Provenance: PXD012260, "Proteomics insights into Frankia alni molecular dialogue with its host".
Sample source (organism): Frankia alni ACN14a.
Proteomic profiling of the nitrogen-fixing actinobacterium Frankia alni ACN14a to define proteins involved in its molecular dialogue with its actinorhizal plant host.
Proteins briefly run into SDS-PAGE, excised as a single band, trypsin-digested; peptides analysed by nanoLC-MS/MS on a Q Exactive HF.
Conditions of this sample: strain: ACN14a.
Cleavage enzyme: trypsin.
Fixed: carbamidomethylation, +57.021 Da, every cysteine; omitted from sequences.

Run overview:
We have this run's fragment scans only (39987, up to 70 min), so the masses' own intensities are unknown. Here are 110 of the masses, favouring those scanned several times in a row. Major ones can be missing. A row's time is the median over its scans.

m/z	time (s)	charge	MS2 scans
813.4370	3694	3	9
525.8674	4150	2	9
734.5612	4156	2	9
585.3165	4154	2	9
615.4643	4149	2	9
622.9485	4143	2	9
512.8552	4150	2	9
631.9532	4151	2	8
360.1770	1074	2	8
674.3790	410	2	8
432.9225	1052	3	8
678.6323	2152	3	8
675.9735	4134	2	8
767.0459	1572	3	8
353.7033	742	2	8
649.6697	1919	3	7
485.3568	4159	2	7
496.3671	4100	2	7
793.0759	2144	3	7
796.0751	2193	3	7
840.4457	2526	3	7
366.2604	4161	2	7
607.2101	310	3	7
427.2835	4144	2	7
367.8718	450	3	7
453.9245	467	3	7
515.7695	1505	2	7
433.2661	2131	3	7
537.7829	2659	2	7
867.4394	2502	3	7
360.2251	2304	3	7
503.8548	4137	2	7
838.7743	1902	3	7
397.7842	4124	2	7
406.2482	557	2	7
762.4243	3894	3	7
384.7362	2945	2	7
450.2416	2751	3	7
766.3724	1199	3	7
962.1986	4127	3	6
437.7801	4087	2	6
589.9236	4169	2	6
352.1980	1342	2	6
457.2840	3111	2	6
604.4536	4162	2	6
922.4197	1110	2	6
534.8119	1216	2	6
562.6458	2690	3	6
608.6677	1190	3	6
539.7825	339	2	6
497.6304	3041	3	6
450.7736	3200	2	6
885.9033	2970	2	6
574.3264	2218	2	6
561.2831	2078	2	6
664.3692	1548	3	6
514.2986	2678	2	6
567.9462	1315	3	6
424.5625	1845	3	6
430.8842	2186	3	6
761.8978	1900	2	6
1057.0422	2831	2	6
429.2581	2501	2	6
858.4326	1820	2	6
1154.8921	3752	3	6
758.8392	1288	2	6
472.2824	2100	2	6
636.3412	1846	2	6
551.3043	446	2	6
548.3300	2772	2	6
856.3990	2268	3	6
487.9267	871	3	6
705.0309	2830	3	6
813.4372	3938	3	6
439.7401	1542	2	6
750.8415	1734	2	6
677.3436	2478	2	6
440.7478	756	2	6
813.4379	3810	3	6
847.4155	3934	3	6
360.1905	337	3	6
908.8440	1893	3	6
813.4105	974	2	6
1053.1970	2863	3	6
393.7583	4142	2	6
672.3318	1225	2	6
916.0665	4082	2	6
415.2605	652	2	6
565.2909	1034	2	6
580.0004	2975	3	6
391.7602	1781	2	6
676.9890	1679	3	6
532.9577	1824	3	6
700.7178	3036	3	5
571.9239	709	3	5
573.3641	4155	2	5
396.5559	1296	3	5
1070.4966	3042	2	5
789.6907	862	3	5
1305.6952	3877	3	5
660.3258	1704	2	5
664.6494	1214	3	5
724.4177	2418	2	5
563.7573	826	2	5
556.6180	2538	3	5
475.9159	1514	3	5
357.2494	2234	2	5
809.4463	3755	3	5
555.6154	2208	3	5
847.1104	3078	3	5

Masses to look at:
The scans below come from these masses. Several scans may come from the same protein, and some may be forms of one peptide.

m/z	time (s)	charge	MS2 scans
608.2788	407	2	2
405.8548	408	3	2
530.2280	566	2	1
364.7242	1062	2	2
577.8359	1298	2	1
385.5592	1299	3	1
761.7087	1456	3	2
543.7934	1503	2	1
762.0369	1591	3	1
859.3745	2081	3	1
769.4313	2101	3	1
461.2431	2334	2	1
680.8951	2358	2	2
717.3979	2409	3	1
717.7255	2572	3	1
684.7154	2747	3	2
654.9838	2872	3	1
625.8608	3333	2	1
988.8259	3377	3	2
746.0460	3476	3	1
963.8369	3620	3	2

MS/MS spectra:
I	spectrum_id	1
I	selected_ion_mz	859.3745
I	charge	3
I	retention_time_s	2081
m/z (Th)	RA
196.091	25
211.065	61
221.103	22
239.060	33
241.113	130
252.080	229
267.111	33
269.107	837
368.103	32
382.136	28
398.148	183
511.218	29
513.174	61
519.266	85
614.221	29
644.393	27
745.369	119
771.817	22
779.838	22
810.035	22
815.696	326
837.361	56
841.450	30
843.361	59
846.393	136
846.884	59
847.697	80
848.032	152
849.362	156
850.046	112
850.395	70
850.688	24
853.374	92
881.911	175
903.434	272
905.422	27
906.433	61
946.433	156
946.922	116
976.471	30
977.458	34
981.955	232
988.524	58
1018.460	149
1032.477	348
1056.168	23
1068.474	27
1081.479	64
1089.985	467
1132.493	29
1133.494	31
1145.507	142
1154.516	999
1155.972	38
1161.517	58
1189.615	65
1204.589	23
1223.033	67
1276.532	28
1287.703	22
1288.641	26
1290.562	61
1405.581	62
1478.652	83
Sequences that fit:
* MHEDTAEAGRPFTDDGTPESAWR 0.99
Protein: LmbE-like protein (FRAAL6435, Q0RBX2)
Explained peaks: 241.113 a2, 267.111 int HE, 269.107 b2, 382.136 int HED, 398.148 b3, 513.174 b4, 519.266 y4, 614.221 b5, 745.369 y6, 779.838 b14(2+), 815.696 y22(3+), 837.361 b15(2+), 846.393 y15(2+), 853.374 prec-18(3+), 881.911 y16(2+), 903.434 y8, 946.433 y17(2+), 981.955 y18(2+), 1018.460 y9, 1032.477 y19(2+), 1081.479 y20-17(2+), 1089.985 y20(2+), 1133.494 y10, 1145.507 y21-18(2+), 1154.516 y21(2+), 1223.033 y22(2+), 1478.652 y13

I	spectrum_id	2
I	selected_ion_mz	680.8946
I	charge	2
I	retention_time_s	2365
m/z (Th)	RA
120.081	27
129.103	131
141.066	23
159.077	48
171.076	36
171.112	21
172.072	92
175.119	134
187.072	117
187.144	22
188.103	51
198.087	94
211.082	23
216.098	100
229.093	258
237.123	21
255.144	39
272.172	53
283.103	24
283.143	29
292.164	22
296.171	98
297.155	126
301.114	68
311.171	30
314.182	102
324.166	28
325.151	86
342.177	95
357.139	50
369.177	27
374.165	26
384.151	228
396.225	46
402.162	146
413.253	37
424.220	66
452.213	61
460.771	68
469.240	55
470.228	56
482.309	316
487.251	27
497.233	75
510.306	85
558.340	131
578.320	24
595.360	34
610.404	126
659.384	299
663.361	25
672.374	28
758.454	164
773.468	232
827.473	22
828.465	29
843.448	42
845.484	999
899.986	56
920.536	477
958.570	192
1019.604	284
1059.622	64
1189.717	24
Sequences that fit:
* GNGLVFYKPLPR 0.90
Protein: VOC domain-containing protein (FRAAL4180, Q0RI50)
Explained peaks: 120.081 immonium F, 171.112 int GL, 172.072 b2, 175.119 y1, 211.082 b3-18, 229.093 b3, 255.144 y2-17, 272.172 y2, 292.164 int YK, 314.182 a4, 324.166 b4-18, 325.151 b4-17, 342.177 b4, 424.220 b5-17, 460.771 y7(2+), 482.309 y4, 510.306 y8(2+), 558.340 y9-17(2+), 595.360 y10(2+), 610.404 y5, 672.374 prec-17(2+), 773.468 y6, 920.536 y7, 1019.604 y8, 1189.717 y10
Likely also present: GENTISVTGNVLR, charge 2, m/z 680.36; its peaks: 187.072 b2, 301.114 b3, 402.162 b4, 659.384 y6, 758.454 y7, 845.484 y8, 958.570 y9, 1059.622 y10

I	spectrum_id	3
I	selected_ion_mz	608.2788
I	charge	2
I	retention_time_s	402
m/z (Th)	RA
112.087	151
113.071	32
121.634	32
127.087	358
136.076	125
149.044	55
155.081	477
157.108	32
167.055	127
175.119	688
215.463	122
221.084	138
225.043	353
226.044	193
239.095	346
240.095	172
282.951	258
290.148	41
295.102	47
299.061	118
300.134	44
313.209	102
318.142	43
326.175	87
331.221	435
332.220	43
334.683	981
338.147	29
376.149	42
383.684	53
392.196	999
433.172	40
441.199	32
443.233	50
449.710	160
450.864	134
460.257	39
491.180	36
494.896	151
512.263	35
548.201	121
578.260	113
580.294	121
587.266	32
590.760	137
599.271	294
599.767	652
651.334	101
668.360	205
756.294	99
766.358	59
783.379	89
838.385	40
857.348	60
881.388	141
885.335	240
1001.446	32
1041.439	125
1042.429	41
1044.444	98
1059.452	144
Sequences that fit:
* GPYDDAHERR 0.99
Protein: VOC domain-containing protein (FRAAL4180, Q0RI50)
Explained peaks: 112.087 immonium R-17, 127.087 a2, 136.076 immonium Y, 155.081 b2, 157.108 y1-18, 175.119 y1, 290.148 a3, 300.134 b3-18, 313.209 y2-18, 318.142 b3, 331.221 y2, 334.683 y5(2+), 338.147 int AHE, 376.149 int PYD, 383.684 y6-17(2+), 392.196 y6(2+), 433.172 b4, 441.199 y7-17(2+), 443.233 y3-17, 449.710 y7(2+), 491.180 int PYDD, 548.201 b5, 580.294 y4-17, 599.271 prec-18(2+), 599.767 prec-17(2+), 651.334 y5-17, 668.360 y5, 756.294 b7, 766.358 y6-17, 783.379 y6, 881.388 y7-17, 885.335 b8, 1041.439 b9, 1044.444 y8-17

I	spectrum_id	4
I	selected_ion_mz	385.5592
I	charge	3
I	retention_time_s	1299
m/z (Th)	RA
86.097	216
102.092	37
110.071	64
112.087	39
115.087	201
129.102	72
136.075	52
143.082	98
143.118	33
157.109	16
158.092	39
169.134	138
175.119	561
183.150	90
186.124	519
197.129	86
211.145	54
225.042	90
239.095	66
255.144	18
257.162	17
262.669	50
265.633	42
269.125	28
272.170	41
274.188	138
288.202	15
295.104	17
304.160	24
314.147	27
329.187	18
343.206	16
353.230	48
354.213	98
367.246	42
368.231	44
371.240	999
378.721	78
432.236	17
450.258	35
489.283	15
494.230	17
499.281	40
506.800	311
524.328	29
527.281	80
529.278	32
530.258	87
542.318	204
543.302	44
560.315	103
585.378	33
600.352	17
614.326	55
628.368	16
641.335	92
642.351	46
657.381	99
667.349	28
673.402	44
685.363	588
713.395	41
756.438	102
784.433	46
Sequences that fit:
* AALRDTGVPVR 0.99
Protein: Imidazole glycerol phosphate synthase subunit HisF (hisF, Q0RFX2)
Explained peaks: 86.097 immonium L/I, 112.087 immonium R-17, 115.087 a2, 143.082 b2, 157.109 y1-18, 158.092 y1-17, 169.134 int VP-28, 175.119 y1, 186.124 y3(2+), 197.129 int VP, 255.144 b5-18(2+), 257.162 y2-17, 274.188 y2, 353.230 y3-18, 354.213 y3-17, 371.240 y3, 450.258 y8(2+), 506.800 y9(2+), 542.318 y10(2+), 667.349 b7-18, 685.363 b7, 756.438 a8, 784.433 b8

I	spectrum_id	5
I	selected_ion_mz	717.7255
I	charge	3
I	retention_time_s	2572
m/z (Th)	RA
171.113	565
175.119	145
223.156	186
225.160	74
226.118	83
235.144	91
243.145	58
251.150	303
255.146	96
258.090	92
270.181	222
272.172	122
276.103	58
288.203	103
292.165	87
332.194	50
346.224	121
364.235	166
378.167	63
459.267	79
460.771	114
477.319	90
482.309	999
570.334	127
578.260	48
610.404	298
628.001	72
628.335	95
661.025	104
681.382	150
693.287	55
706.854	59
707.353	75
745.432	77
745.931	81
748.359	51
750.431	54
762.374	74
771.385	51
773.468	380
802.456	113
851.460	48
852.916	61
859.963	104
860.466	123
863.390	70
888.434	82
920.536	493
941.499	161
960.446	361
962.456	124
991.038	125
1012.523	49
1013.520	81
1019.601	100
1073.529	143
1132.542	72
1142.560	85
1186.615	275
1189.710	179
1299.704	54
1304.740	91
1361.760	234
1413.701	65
Against scan 2, this peptide measures about 790.38 Da heavier. Recurring here: that scan's y2, y4, y5, y6, y7, y7(2+), y8 and y10. Moved by the same mass: that scan's b2 to 962.456 (b9 here).
Sequences that fit:
* AVVYDNKGN(+0.98)GLVFYKPLPR 0.99
Protein: VOC domain-containing protein (FRAAL4180, Q0RI50)
Explained peaks: 171.113 b2, 175.119 y1, 243.145 int NK, 255.146 y2-17, 270.181 b3, 272.172 y2, 292.165 int YK, 378.167 int VYD, 460.771 y7(2+), 482.309 y4, 610.404 y5, 628.001 y16(3+), 628.335 y16(3+) 13C, 661.025 y17(3+), 681.382 y12(2+), 745.432 y13(2+), 745.931 y13(2+) 13C, 762.374 b14-18(2+), 771.385 b14(2+), 773.468 y6, 802.456 y14(2+), 851.460 y15-17(2+), 859.963 y15(2+), 860.466 y15(2+) 13C, 920.536 y7, 941.499 y16(2+), 962.456 b9, 991.038 y17(2+), 1019.601 y8, 1189.710 y10, 1304.740 y11, 1361.760 y12

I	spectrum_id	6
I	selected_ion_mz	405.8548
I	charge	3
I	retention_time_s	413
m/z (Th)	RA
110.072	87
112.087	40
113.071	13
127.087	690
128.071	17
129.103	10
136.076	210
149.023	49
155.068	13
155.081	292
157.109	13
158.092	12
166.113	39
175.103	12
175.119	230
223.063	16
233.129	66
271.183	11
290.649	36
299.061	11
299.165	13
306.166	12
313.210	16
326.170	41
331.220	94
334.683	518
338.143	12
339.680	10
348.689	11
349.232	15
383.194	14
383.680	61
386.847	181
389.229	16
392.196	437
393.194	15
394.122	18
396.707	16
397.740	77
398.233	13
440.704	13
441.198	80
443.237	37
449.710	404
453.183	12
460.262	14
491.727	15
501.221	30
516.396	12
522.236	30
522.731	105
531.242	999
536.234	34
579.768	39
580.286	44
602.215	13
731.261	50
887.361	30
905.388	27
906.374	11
The same neutral mass as scan 3, at another charge and at about the same time. The peaks in common include that scan's b2, y1, y2, y5(2+), y6(2+) and y7(2+).
Sequences that fit:
* GPYDDAHERR 0.99
Protein: VOC domain-containing protein (FRAAL4180, Q0RI50)
Explained peaks: 110.072 immonium H, 112.087 immonium R-17, 127.087 a2, 136.076 immonium Y, 155.081 b2, 157.109 y1-18, 158.092 y1-17, 166.113 y2(2+), 175.119 y1, 290.649 y4-17(2+), 299.165 y4(2+), 313.210 y2-18, 326.170 y5-17(2+), 331.220 y2, 334.683 y5(2+), 338.143 int AHE, 383.194 y6-18(2+), 383.680 y6-17(2+), 386.847 y9(3+), 392.196 y6(2+), 394.122 int YDD, 440.704 y7-18(2+), 441.198 y7-17(2+), 443.237 y3-17, 449.710 y7(2+), 460.262 y3, 522.236 y8-18(2+), 522.731 y8-17(2+), 531.242 y8(2+), 579.768 y9(2+)

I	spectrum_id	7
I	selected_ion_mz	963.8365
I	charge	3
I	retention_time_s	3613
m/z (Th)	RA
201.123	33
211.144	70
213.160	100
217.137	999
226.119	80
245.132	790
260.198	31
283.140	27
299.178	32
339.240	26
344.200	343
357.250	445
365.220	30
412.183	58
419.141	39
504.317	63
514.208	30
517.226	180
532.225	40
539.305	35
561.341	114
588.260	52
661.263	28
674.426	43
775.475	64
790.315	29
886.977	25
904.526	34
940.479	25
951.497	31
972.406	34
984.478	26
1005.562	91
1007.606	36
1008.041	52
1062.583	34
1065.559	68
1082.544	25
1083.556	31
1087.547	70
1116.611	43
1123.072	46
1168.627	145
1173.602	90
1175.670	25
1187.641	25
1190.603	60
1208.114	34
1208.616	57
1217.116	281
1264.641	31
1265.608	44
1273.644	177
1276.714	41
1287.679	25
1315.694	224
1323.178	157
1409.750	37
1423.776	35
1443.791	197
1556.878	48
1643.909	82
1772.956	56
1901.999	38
Sequences that fit:
* MIVLSTDDLEESIKFYTETLGFPLK 0.99
Protein: VOC domain-containing protein (FRAAL4180, Q0RI50)
Explained peaks: 201.123 int LS, 211.144 int PL, 213.160 int IV, 217.137 a2, 245.132 b2, 260.198 y2, 339.240 y3-18, 344.200 b3, 357.250 y3, 419.141 int STDD, 504.317 y4, 561.341 y5, 674.426 y6, 775.475 y7, 886.977 y15(2+), 904.526 y8, 951.497 y16(2+), 984.478 b17-18(2+), 1005.562 y9, 1008.041 y17(2+), 1065.559 y18(2+), 1123.072 y19(2+), 1168.627 y10, 1173.602 y20(2+), 1208.114 y21-18(2+), 1208.616 y21-18(2+) 13C, 1217.116 y21(2+), 1264.641 y22-18(2+), 1273.644 y22(2+), 1315.694 y11, 1323.178 y23(2+), 1443.791 y12, 1556.878 y13, 1643.909 y14, 1772.956 y15, 1901.999 y16

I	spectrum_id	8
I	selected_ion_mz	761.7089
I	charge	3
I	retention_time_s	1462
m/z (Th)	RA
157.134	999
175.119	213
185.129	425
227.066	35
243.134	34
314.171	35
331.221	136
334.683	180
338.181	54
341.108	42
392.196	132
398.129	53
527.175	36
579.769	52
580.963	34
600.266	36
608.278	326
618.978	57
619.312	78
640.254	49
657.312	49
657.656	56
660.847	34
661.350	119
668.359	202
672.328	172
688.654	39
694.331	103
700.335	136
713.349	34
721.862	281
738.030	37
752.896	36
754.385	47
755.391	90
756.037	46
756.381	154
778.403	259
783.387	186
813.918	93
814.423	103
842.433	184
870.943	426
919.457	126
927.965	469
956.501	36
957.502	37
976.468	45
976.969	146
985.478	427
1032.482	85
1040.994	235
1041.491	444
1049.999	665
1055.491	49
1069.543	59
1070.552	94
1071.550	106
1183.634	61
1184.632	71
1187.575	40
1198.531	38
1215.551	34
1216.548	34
Against scan 3, this peptide measures about 1067.56 Da heavier. Shared peaks include that scan's y1, y2, y5, y5(2+), y6 and y6(2+).
Sequences that fit:
* AIEDNGGAIVKGPYDDAHERR 0.99
Protein: VOC domain-containing protein (FRAAL4180, Q0RI50)
Explained peaks: 157.134 a2, 175.119 y1, 185.129 b2, 243.134 int IE, 314.171 b3, 331.221 y2, 334.683 y5(2+), 392.196 y6(2+), 579.769 y9(2+), 600.266 b6, 608.278 y10(2+), 640.254 b7-17, 668.359 y5, 672.328 y11(2+), 700.335 y19(3+), 713.349 y12-17(2+), 721.862 y12(2+), 738.030 y20(3+), 756.037 prec-17(3+), 778.403 y13(2+), 783.387 y6, 813.918 y14(2+), 814.423 y14(2+) 13C, 842.433 y15(2+), 870.943 y16(2+), 919.457 y17-17(2+), 927.965 y17(2+), 976.468 y18-18(2+), 985.478 y18(2+), 1040.994 y19-18(2+), 1041.491 y19-17(2+), 1049.999 y19(2+), 1198.531 y10-17, 1215.551 y10, 1216.548 y10 13C

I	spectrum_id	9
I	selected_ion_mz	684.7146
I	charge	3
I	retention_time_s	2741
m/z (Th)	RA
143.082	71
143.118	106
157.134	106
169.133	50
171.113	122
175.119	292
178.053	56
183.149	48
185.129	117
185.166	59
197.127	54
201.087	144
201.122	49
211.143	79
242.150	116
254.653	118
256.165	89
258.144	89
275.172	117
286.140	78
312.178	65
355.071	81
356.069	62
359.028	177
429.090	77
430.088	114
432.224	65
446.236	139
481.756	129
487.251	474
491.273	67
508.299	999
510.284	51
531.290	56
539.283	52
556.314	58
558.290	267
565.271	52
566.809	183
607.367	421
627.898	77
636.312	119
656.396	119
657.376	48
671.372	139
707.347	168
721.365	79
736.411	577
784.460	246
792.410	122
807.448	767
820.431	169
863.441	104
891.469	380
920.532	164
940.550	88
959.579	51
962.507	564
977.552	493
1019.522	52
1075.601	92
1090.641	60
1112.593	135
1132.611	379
Sequences that fit:
* VAEQHAALAALGLAEVPVHR 0.99
Protein: LmbE-like protein (FRAAL6435, Q0RBX2)
Explained peaks: 143.082 int AA, 143.118 a2, 157.134 int AL-28, 169.133 int VP-28, 171.113 b2, 175.119 y1, 185.129 int AL, 197.127 int VP, 201.087 int AE, 242.150 int ALG, 254.653 y4(2+), 256.165 int AAL, 312.178 y2, 446.236 b9(2+), 481.756 b10(2+), 491.273 y4-17, 508.299 y4, 565.271 b5, 566.809 b12(2+), 607.367 y5, 636.312 b6, 707.347 b7, 736.411 y6, 807.448 y7, 820.431 b8, 891.469 b9, 920.532 y8, 962.507 b10, 977.552 y9, 1090.641 y10, 1132.611 b12

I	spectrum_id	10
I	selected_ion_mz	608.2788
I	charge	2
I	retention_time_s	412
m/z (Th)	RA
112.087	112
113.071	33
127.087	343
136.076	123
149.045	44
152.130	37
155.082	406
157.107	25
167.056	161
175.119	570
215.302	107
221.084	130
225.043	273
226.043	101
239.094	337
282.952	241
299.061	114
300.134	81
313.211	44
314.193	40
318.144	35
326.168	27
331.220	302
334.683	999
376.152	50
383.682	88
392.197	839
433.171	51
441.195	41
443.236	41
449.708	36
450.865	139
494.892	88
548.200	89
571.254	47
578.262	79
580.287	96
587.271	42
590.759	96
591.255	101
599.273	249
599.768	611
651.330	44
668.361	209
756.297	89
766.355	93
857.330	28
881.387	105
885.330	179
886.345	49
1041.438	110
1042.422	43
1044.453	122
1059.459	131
The same precursor as scan 3 and at about the same time. Shared peaks include that scan's b8, b9, y1, y2, y5, y5(2+), y6(2+) and y7(2+).
Sequences that fit:
* GPYDDAHERR 0.99
Protein: VOC domain-containing protein (FRAAL4180, Q0RI50)
Explained peaks: 112.087 immonium R-17, 127.087 a2, 136.076 immonium Y, 155.082 b2, 157.107 y1-18, 175.119 y1, 300.134 b3-18, 313.211 y2-18, 314.193 y2-17, 318.144 b3, 326.168 y5-17(2+), 331.220 y2, 334.683 y5(2+), 376.152 int PYD, 383.682 y6-17(2+), 392.197 y6(2+), 433.171 b4, 441.195 y7-17(2+), 443.236 y3-17, 449.708 y7(2+), 548.200 b5, 571.254 y9-17(2+), 580.287 y4-17, 599.273 prec-18(2+), 599.768 prec-17(2+), 651.330 y5-17, 668.361 y5, 756.297 b7, 766.355 y6-17, 881.387 y7-17, 885.330 b8, 1041.438 b9, 1044.453 y8-17

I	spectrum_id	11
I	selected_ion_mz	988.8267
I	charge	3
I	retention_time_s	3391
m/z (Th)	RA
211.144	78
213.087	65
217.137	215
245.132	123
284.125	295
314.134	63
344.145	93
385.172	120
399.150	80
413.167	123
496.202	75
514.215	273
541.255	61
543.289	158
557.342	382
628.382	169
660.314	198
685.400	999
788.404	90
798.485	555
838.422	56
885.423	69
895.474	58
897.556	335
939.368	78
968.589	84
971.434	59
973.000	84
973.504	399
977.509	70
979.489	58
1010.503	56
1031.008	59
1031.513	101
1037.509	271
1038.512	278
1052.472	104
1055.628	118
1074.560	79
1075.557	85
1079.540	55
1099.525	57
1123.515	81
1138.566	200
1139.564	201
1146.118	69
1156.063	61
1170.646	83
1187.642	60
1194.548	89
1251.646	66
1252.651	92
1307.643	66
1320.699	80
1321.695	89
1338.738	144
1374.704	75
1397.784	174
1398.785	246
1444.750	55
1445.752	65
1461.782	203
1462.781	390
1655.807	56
Sequences that fit:
* AVDCYTTQIAALSDDPADSAVLGAPTLAR as its M+2 isotope 0.90
Protein: LmbE-like protein (FRAAL6435, Q0RBX2)
Explained peaks: 284.125 int DPA, 399.150 int DDPA, 557.342 y5, 628.382 y6, 685.400 y7, 798.485 y8, 897.556 y9, 968.589 y10, 1052.472 b9, 1055.628 y11, 1123.515 b10, 1170.646 y12, 1194.548 b11, 1307.643 b12, 1321.695 y14-17, 1338.738 y14, 1655.807 y17

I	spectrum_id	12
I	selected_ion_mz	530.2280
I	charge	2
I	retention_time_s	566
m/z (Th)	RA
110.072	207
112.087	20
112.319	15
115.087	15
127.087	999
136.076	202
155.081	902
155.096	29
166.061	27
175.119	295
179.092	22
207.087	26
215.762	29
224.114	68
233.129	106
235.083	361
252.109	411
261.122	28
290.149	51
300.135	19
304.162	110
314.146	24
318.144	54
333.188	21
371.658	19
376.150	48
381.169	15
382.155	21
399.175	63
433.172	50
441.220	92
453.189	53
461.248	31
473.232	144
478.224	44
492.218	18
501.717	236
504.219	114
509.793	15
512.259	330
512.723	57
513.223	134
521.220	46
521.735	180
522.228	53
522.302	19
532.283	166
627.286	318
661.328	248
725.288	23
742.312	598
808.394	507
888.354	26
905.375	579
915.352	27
Relative to scan 6, this peptide measures about 156.10 Da lighter. Shared peaks include scan 6's b2 and y1. Moved by the same mass, divided by the ion's charge: scan 6's y3 to 304.162 (y2 here), y6(2+) to 314.146 (y5(2+) here), y7(2+) to 371.658 (y6(2+) here), y8(2+) to 453.189 (y7(2+) here), y9(2+) to 501.717 (y8(2+) here).
Sequences that fit:
* GPYDDAHER 0.99
Protein: VOC domain-containing protein (FRAAL4180, Q0RI50)
Explained peaks: 110.072 immonium H, 112.087 immonium R-17, 127.087 a2, 136.076 immonium Y, 155.081 b2, 175.119 y1, 233.129 int PY-28, 261.122 int PY, 290.149 a3, 300.135 b3-18, 304.162 y2, 314.146 y5(2+), 318.144 b3, 371.658 y6(2+), 376.150 int PYD, 433.172 b4, 441.220 y3, 453.189 y7(2+), 501.717 y8(2+), 512.259 y4, 521.220 prec-18(2+), 627.286 y5, 725.288 y6-17, 742.312 y6, 888.354 y7-17, 905.375 y7
Likely also present: NHFEAQASR, charge 2, m/z 530.25; its peaks: 252.109 b2, 333.188 y3, 399.175 b3, 461.248 y4, 532.283 y5, 661.328 y6, 808.394 y7

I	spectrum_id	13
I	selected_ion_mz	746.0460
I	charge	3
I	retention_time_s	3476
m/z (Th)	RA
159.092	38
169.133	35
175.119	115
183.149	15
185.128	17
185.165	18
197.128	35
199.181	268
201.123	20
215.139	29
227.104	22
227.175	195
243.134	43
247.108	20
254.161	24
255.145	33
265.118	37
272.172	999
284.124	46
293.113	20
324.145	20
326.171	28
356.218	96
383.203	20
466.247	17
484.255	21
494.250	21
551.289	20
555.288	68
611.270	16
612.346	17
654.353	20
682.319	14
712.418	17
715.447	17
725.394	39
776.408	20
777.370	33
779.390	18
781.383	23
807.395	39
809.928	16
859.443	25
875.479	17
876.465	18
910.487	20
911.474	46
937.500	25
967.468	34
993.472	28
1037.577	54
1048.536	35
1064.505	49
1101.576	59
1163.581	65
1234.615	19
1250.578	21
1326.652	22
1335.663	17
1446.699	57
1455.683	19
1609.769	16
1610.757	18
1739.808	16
Sequences that fit:
* LLEYPVWTWHWAVPADPR 0.98
Protein: LmbE-like protein (FRAAL6435, Q0RBX2)
Explained peaks: 159.092 immonium W, 169.133 int PV-28, 175.119 y1, 197.128 int PV, 199.181 a2, 215.139 int LE-28, 227.175 b2, 243.134 int LE, 254.161 y2-18, 255.145 y2-17, 265.118 int EY-28, 272.172 y2, 284.124 int PAD, 293.113 int EY, 324.145 int WH, 356.218 b3, 484.255 int PVWT, 494.250 int HWAV, 555.288 y5, 611.270 int WTWH, 654.353 y6, 725.394 y7, 807.395 int PVWTWH, 911.474 y8, 1048.536 y9, 1234.615 y10, 1335.663 y11

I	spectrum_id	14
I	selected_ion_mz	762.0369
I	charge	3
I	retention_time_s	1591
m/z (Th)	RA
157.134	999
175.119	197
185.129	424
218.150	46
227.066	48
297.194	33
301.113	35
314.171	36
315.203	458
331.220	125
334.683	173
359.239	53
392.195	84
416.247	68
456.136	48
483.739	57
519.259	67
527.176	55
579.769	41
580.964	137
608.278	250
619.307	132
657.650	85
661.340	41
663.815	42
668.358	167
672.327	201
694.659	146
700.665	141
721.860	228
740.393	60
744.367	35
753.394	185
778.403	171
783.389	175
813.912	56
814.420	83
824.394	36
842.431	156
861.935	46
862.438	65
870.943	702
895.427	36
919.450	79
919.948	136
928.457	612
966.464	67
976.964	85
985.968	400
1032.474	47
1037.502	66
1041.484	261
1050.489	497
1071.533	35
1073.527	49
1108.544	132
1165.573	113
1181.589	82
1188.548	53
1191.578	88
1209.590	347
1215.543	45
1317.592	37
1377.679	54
Compared with scan 8, the neutral mass is about 0.98 Da heavier. Shared peaks include scan 8's y9(2+), y10, y10(2+), y11(2+), y12(2+), y13(2+), y15(2+) and y16(2+). Moved by the same mass, divided by the ion's charge: scan 8's y17(2+) to 928.457, y18(2+) to 985.968, y19(2+) to 1050.489, y19(3+) to 700.665.
Sequences that fit:
* AIEDN(+0.98)GGAIVKGPYDDAHERR 0.99
Protein: VOC domain-containing protein (FRAAL4180, Q0RI50)
Explained peaks: 157.134 a2, 175.119 y1, 185.129 b2, 301.113 int N(+0.98)GGA, 314.171 b3, 331.220 y2, 334.683 y5(2+), 392.195 y6(2+), 579.769 y9(2+), 608.278 y10(2+), 657.650 y18(3+), 663.815 y11-17(2+), 668.358 y5, 672.327 y11(2+), 700.665 y19(3+), 721.860 y12(2+), 778.403 y13(2+), 783.389 y6, 842.431 y15(2+), 861.935 y16-18(2+), 862.438 y16-18(2+) 13C, 870.943 y16(2+), 919.450 y17-18(2+), 919.948 y17-17(2+), 928.457 y17(2+), 976.964 y18-18(2+), 985.968 y18(2+), 1041.484 y19-18(2+), 1050.489 y19(2+), 1215.543 y10

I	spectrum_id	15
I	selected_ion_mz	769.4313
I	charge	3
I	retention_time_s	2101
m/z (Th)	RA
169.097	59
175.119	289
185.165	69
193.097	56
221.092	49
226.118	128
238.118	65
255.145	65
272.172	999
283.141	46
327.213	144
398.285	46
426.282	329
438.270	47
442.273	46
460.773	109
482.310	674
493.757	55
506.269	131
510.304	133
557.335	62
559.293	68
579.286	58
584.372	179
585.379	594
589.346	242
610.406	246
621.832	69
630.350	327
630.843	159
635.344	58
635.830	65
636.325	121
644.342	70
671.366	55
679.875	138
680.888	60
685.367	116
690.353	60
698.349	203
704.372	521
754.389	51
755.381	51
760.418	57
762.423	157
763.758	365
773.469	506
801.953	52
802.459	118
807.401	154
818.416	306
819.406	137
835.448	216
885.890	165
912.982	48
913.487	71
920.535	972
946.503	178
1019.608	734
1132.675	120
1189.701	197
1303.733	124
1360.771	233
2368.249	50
Relative to scan 2, this peptide measures about 945.50 Da heavier. Shared peaks include scan 2's y4, y5, y6, y7, y7(2+), y8, y8(2+) and y10.
Sequences that fit:
* RAVVYDNKGNGLVFYKPLPR 0.99
Protein: VOC domain-containing protein (FRAAL4180, Q0RI50)
Explained peaks: 175.119 y1, 255.145 y2-17, 272.172 y2, 327.213 b3, 398.285 a4, 426.282 b4, 460.773 y7(2+), 482.310 y4, 493.757 b9-17(2+), 510.304 y8(2+), 559.293 b10(2+), 579.286 b11-17(2+), 589.346 b5, 610.406 y5, 635.344 b12-18(2+), 635.830 b12-17(2+), 644.342 b12(2+), 680.888 y12(2+), 685.367 b13-17(2+), 704.372 b6, 763.758 prec-17(3+), 773.469 y6, 801.953 y14(2+), 818.416 b7, 912.982 b16(2+), 913.487 b16(2+) 13C, 920.535 y7, 946.503 b8, 1019.608 y8, 1132.675 y9, 1189.701 y10, 1303.733 y11, 1360.771 y12

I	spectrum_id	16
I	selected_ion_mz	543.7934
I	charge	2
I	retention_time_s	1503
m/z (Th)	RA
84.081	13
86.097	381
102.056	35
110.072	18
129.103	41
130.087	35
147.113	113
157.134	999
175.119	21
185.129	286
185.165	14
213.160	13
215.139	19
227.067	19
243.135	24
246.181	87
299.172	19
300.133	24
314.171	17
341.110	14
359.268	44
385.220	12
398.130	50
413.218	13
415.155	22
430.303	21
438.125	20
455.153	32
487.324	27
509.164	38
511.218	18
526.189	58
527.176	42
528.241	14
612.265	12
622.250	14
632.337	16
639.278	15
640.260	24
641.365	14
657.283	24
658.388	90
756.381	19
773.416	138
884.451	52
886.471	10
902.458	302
Sequences that fit:
* AIEDNGGAIVK 0.99
Protein: VOC domain-containing protein (FRAAL4180, Q0RI50)
Explained peaks: 84.081 immonium K-17, 86.097 immonium L/I, 102.056 immonium E, 129.103 y1-18, 130.087 y1-17, 147.113 y1, 157.134 a2, 185.129 b2, 185.165 int IV-28, 213.160 int IV, 215.139 int IE-28, 243.135 int IE, 246.181 y2, 299.172 int GGAI, 300.133 int NGGA, 314.171 b3, 359.268 y3, 430.303 y4, 487.324 y5, 639.278 b7-18, 640.260 b7-17, 641.365 y7-17, 657.283 b7, 658.388 y7, 773.416 y8, 884.451 y9-18, 902.458 y9

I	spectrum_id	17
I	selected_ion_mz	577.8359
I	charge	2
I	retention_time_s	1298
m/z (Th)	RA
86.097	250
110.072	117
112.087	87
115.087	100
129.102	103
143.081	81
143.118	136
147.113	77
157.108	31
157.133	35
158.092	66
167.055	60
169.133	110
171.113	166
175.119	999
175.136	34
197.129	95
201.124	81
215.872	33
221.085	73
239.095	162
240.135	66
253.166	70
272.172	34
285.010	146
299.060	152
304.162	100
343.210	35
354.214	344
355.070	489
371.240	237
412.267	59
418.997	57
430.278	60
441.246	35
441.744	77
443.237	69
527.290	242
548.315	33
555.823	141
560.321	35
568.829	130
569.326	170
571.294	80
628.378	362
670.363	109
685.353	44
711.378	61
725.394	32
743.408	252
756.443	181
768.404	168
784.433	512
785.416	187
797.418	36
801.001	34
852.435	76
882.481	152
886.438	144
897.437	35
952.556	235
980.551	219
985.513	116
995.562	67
The same neutral mass as scan 4, in a different charge state and at about the same time. The peaks in common include scan 4's b2, b8, y1 and y3.
Sequences that fit:
* AALRDTGVPVR 0.99
Protein: Imidazole glycerol phosphate synthase subunit HisF (hisF, Q0RFX2)
Explained peaks: 86.097 immonium L/I, 112.087 immonium R-17, 115.087 a2, 143.081 b2, 157.108 y1-18, 158.092 y1-17, 169.133 int VP-28, 175.119 y1, 197.129 int VP, 354.214 y3-17, 371.240 y3, 412.267 b4, 441.246 b9(2+), 441.744 y8-17(2+), 527.290 b5, 568.829 prec-18(2+), 569.326 prec-17(2+), 628.378 y6, 725.394 y7-18, 743.408 y7, 784.433 b8, 882.481 y8-17, 952.556 a10, 980.551 b10, 995.562 y9-17

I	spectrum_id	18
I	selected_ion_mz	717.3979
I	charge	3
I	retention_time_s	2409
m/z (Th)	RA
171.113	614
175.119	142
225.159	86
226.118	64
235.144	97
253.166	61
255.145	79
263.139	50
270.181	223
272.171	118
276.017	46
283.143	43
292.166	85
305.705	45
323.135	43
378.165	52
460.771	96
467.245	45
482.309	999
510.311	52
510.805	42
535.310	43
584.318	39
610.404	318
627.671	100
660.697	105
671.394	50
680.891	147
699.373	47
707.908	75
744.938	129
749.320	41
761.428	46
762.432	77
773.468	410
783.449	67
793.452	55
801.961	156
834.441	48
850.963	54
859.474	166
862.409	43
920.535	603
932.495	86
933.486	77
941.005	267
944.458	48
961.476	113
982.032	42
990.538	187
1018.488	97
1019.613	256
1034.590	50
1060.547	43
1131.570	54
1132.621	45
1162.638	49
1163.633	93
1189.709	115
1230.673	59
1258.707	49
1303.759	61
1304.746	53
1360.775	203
Compared with scan 5, this peptide measures about 0.98 Da lighter. Recurring here: scan 5's y2, y4, y5, y6, y7, y7(2+), y8 and y10. Moved by the same mass, divided by the ion's charge: that scan's b9 to 961.476, y11 to 1303.759, y12 to 1360.775, y12(2+) to 680.891, y13(2+) to 744.938.
Sequences that fit:
* AVVYDNKGNGLVFYKPLPR 0.99
Protein: VOC domain-containing protein (FRAAL4180, Q0RI50)
Explained peaks: 171.113 b2, 175.119 y1, 235.144 int VY-28, 255.145 y2-17, 263.139 int VY, 270.181 b3, 272.171 y2, 292.166 int YK, 305.705 y5(2+), 378.165 int VYD, 460.771 y7(2+), 482.309 y4, 610.404 y5, 627.671 y16(3+), 660.697 y17(3+), 680.891 y12(2+), 744.938 y13(2+), 773.468 y6, 793.452 y14-17(2+), 801.961 y14(2+), 850.963 y15-17(2+), 859.474 y15(2+), 920.535 y7, 932.495 y16-17(2+), 933.486 a9, 941.005 y16(2+), 961.476 b9, 982.032 y17-17(2+), 990.538 y17(2+), 1018.488 b10, 1019.613 y8, 1131.570 b11, 1189.709 y10, 1303.759 y11, 1360.775 y12

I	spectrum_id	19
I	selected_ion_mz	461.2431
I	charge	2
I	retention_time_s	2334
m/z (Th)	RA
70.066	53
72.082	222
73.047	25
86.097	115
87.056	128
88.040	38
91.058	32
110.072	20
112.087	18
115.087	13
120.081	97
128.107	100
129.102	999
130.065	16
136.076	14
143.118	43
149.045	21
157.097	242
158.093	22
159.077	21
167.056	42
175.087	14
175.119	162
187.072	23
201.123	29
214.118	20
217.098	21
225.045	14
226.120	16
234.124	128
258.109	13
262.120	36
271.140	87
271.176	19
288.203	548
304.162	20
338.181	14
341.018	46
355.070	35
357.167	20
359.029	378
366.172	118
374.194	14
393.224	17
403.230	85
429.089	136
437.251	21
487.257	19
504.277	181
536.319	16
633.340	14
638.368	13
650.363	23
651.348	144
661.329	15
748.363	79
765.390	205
Sequences that fit:
* GVNFTDLR 0.99
Protein: Imidazole glycerol phosphate synthase subunit HisF (hisF, Q0RFX2)
Explained peaks: 72.082 immonium V, 86.097 immonium L/I, 87.056 immonium N, 88.040 immonium D, 112.087 immonium R-17, 120.081 immonium F, 129.102 a2, 157.097 b2, 158.093 y1-17, 175.119 y1, 214.118 int VN, 234.124 int NF-28, 262.120 int NF, 271.140 b3, 271.176 y2-17, 288.203 y2, 374.194 y6-18(2+), 403.230 y3, 487.257 y4-17, 504.277 y4, 633.340 y5-18, 651.348 y5, 748.363 y6-17, 765.390 y6

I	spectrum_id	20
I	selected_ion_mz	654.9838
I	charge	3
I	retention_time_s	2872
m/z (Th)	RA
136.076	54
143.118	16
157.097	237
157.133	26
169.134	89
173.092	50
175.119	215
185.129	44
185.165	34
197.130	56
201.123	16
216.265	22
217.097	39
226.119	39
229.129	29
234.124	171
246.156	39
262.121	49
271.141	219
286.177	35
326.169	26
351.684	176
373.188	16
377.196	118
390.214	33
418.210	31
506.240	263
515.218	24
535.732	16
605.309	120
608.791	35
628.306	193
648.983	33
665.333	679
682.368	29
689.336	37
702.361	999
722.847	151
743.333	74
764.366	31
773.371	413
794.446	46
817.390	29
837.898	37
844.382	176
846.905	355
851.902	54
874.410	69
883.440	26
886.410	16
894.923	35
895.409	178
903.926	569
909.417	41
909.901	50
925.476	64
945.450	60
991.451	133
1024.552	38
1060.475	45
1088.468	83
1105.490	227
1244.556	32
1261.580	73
Relative to scan 19, the neutral mass is about 1041.46 Da heavier. The peaks in common include scan 19's b2, b3 and y1.
Sequences that fit:
* GVNFTDLRDAGDPVEMAR 0.99
Protein: Imidazole glycerol phosphate synthase subunit HisF (hisF, Q0RFX2)
Explained peaks: 157.097 b2, 169.134 int PV-28, 175.119 y1, 197.130 int PV, 229.129 y2-17, 234.124 int NF-28, 246.156 y2, 262.121 int NF, 271.141 b3, 326.169 int PVE, 351.684 y6(2+), 377.196 y3, 390.214 a4, 418.210 b4, 506.240 y4, 605.309 y5, 608.791 y11(2+), 648.983 prec-18(3+), 665.333 y12(2+), 702.361 y6, 722.847 y13(2+), 764.366 y14-18(2+), 773.371 y14(2+), 817.390 y7, 837.898 y15-18(2+), 846.905 y15(2+), 874.410 y8, 886.410 b17-17(2+), 894.923 b17(2+), 895.409 y16-17(2+), 903.926 y16(2+), 945.450 y9, 1060.475 y10, 1244.556 b12-17, 1261.580 b12

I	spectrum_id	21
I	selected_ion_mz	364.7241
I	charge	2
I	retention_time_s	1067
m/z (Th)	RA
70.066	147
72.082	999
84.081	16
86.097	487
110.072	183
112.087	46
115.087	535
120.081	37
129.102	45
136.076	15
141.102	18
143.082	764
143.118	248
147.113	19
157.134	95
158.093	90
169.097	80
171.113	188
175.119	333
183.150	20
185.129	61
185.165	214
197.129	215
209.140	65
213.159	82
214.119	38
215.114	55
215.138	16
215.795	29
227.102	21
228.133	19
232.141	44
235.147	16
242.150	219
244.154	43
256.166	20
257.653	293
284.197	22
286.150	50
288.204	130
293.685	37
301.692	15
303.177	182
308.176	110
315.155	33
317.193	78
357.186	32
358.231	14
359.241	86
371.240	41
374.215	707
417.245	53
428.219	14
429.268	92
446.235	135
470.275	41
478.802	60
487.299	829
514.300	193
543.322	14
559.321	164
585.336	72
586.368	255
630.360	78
Sequences that fit:
* AAVLAAGR 0.99
Protein: LmbE-like protein (FRAAL6435, Q0RBX2)
Explained peaks: 72.082 immonium V, 86.097 immonium L/I, 112.087 immonium R-17, 115.087 a2, 143.082 b2, 143.118 int AV-28, 157.134 int LA-28, 158.093 y1-17, 171.113 int AV, 175.119 y1, 185.129 int LA, 185.165 int VL-28, 213.159 int VL, 215.114 y2-17, 232.141 y2, 242.150 b3, 244.154 y5(2+), 256.166 int LAA, 284.197 int AVL, 286.150 y3-17, 293.685 y6(2+), 303.177 y3, 357.186 y4-17, 374.215 y4, 470.275 y5-17, 487.299 y5, 586.368 y6

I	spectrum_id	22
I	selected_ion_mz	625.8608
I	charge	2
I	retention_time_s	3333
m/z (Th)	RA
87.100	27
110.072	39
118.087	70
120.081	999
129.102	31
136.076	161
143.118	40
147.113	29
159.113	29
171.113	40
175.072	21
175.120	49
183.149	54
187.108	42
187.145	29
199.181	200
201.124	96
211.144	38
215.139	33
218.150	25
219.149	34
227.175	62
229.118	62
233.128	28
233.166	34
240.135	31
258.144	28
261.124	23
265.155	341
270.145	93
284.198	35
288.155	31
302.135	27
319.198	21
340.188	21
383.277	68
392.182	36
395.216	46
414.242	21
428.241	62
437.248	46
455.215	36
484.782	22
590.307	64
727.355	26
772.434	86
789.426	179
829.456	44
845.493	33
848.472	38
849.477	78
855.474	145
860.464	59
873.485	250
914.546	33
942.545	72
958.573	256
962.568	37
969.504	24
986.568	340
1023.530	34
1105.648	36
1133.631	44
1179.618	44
Sequences that fit:
* LLRPYETLFV 0.99
Protein: LmbE-like protein (FRAAL6435, Q0RBX2)
Explained peaks: 118.087 y1, 120.081 immonium F, 136.076 immonium Y, 187.145 int TL-28, 199.181 a2, 215.139 int TL, 227.175 b2, 233.128 int PY-28, 261.124 int PY, 265.155 y2, 383.277 b3, 428.241 b7-18(2+), 437.248 b7(2+), 484.782 b8-18(2+), 772.434 b6, 845.493 a7, 855.474 b7-18, 873.485 b7, 958.573 a8, 986.568 b8, 1105.648 a9, 1133.631 b9

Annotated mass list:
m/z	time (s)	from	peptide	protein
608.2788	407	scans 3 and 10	GPYDDAHERR	VOC domain-containing protein (Q0RI50)
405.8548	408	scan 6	GPYDDAHERR	VOC domain-containing protein (Q0RI50)
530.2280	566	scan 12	GPYDDAHER	VOC domain-containing protein (Q0RI50)
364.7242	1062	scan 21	AAVLAAGR	LmbE-like protein (Q0RBX2)
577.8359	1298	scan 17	AALRDTGVPVR	hisF
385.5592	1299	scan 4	AALRDTGVPVR	hisF
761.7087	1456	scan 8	AIEDNGGAIVKGPYDDAHERR	VOC domain-containing protein (Q0RI50)
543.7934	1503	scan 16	AIEDNGGAIVK	VOC domain-containing protein (Q0RI50)
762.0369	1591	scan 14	AIEDN(+0.98)GGAIVKGPYDDAHERR	VOC domain-containing protein (Q0RI50)
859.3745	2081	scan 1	MHEDTAEAGRPFTDDGTPESAWR	LmbE-like protein (Q0RBX2)
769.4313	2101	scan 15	RAVVYDNKGNGLVFYKPLPR	VOC domain-containing protein (Q0RI50)
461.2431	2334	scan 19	GVNFTDLR	hisF
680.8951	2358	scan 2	GNGLVFYKPLPR	VOC domain-containing protein (Q0RI50)
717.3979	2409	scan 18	AVVYDNKGNGLVFYKPLPR	VOC domain-containing protein (Q0RI50)
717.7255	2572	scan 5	AVVYDNKGN(+0.98)GLVFYKPLPR	VOC domain-containing protein (Q0RI50)
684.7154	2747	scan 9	VAEQHAALAALGLAEVPVHR	LmbE-like protein (Q0RBX2)
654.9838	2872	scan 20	GVNFTDLRDAGDPVEMAR	hisF
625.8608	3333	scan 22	LLRPYETLFV	LmbE-like protein (Q0RBX2)
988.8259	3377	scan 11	AVDCYTTQIAALSDDPADSAVLGAPTLAR as its M+2 isotope	LmbE-like protein (Q0RBX2)
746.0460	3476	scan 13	LLEYPVWTWHWAVPADPR	LmbE-like protein (Q0RBX2)
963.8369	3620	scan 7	MIVLSTDDLEESIKFYTETLGFPLK	VOC domain-containing protein (Q0RI50)

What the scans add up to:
- Scans 1, 9, 11, 13, 21 and 22: 6 peptides of LmbE-like protein (FRAAL6435, Q0RBX2). These scans cover residues 1-23, 97-116, 163-170, 175-192 and 214-252 of its 252 residues.
- Scans 2, 3, 5, 6, 7, 8, 10, 12, 14, 15, 16 and 18: 8 peptides of VOC domain-containing protein (FRAAL4180, Q0RI50). These scans cover residues 21-45 and 91-130 of its 130 residues.
- Scans 4, 17, 19 and 20: 3 peptides of Imidazole glycerol phosphate synthase subunit HisF (hisF, Q0RFX2). These scans cover residues 15-32 and 238-248 of its 248 residues.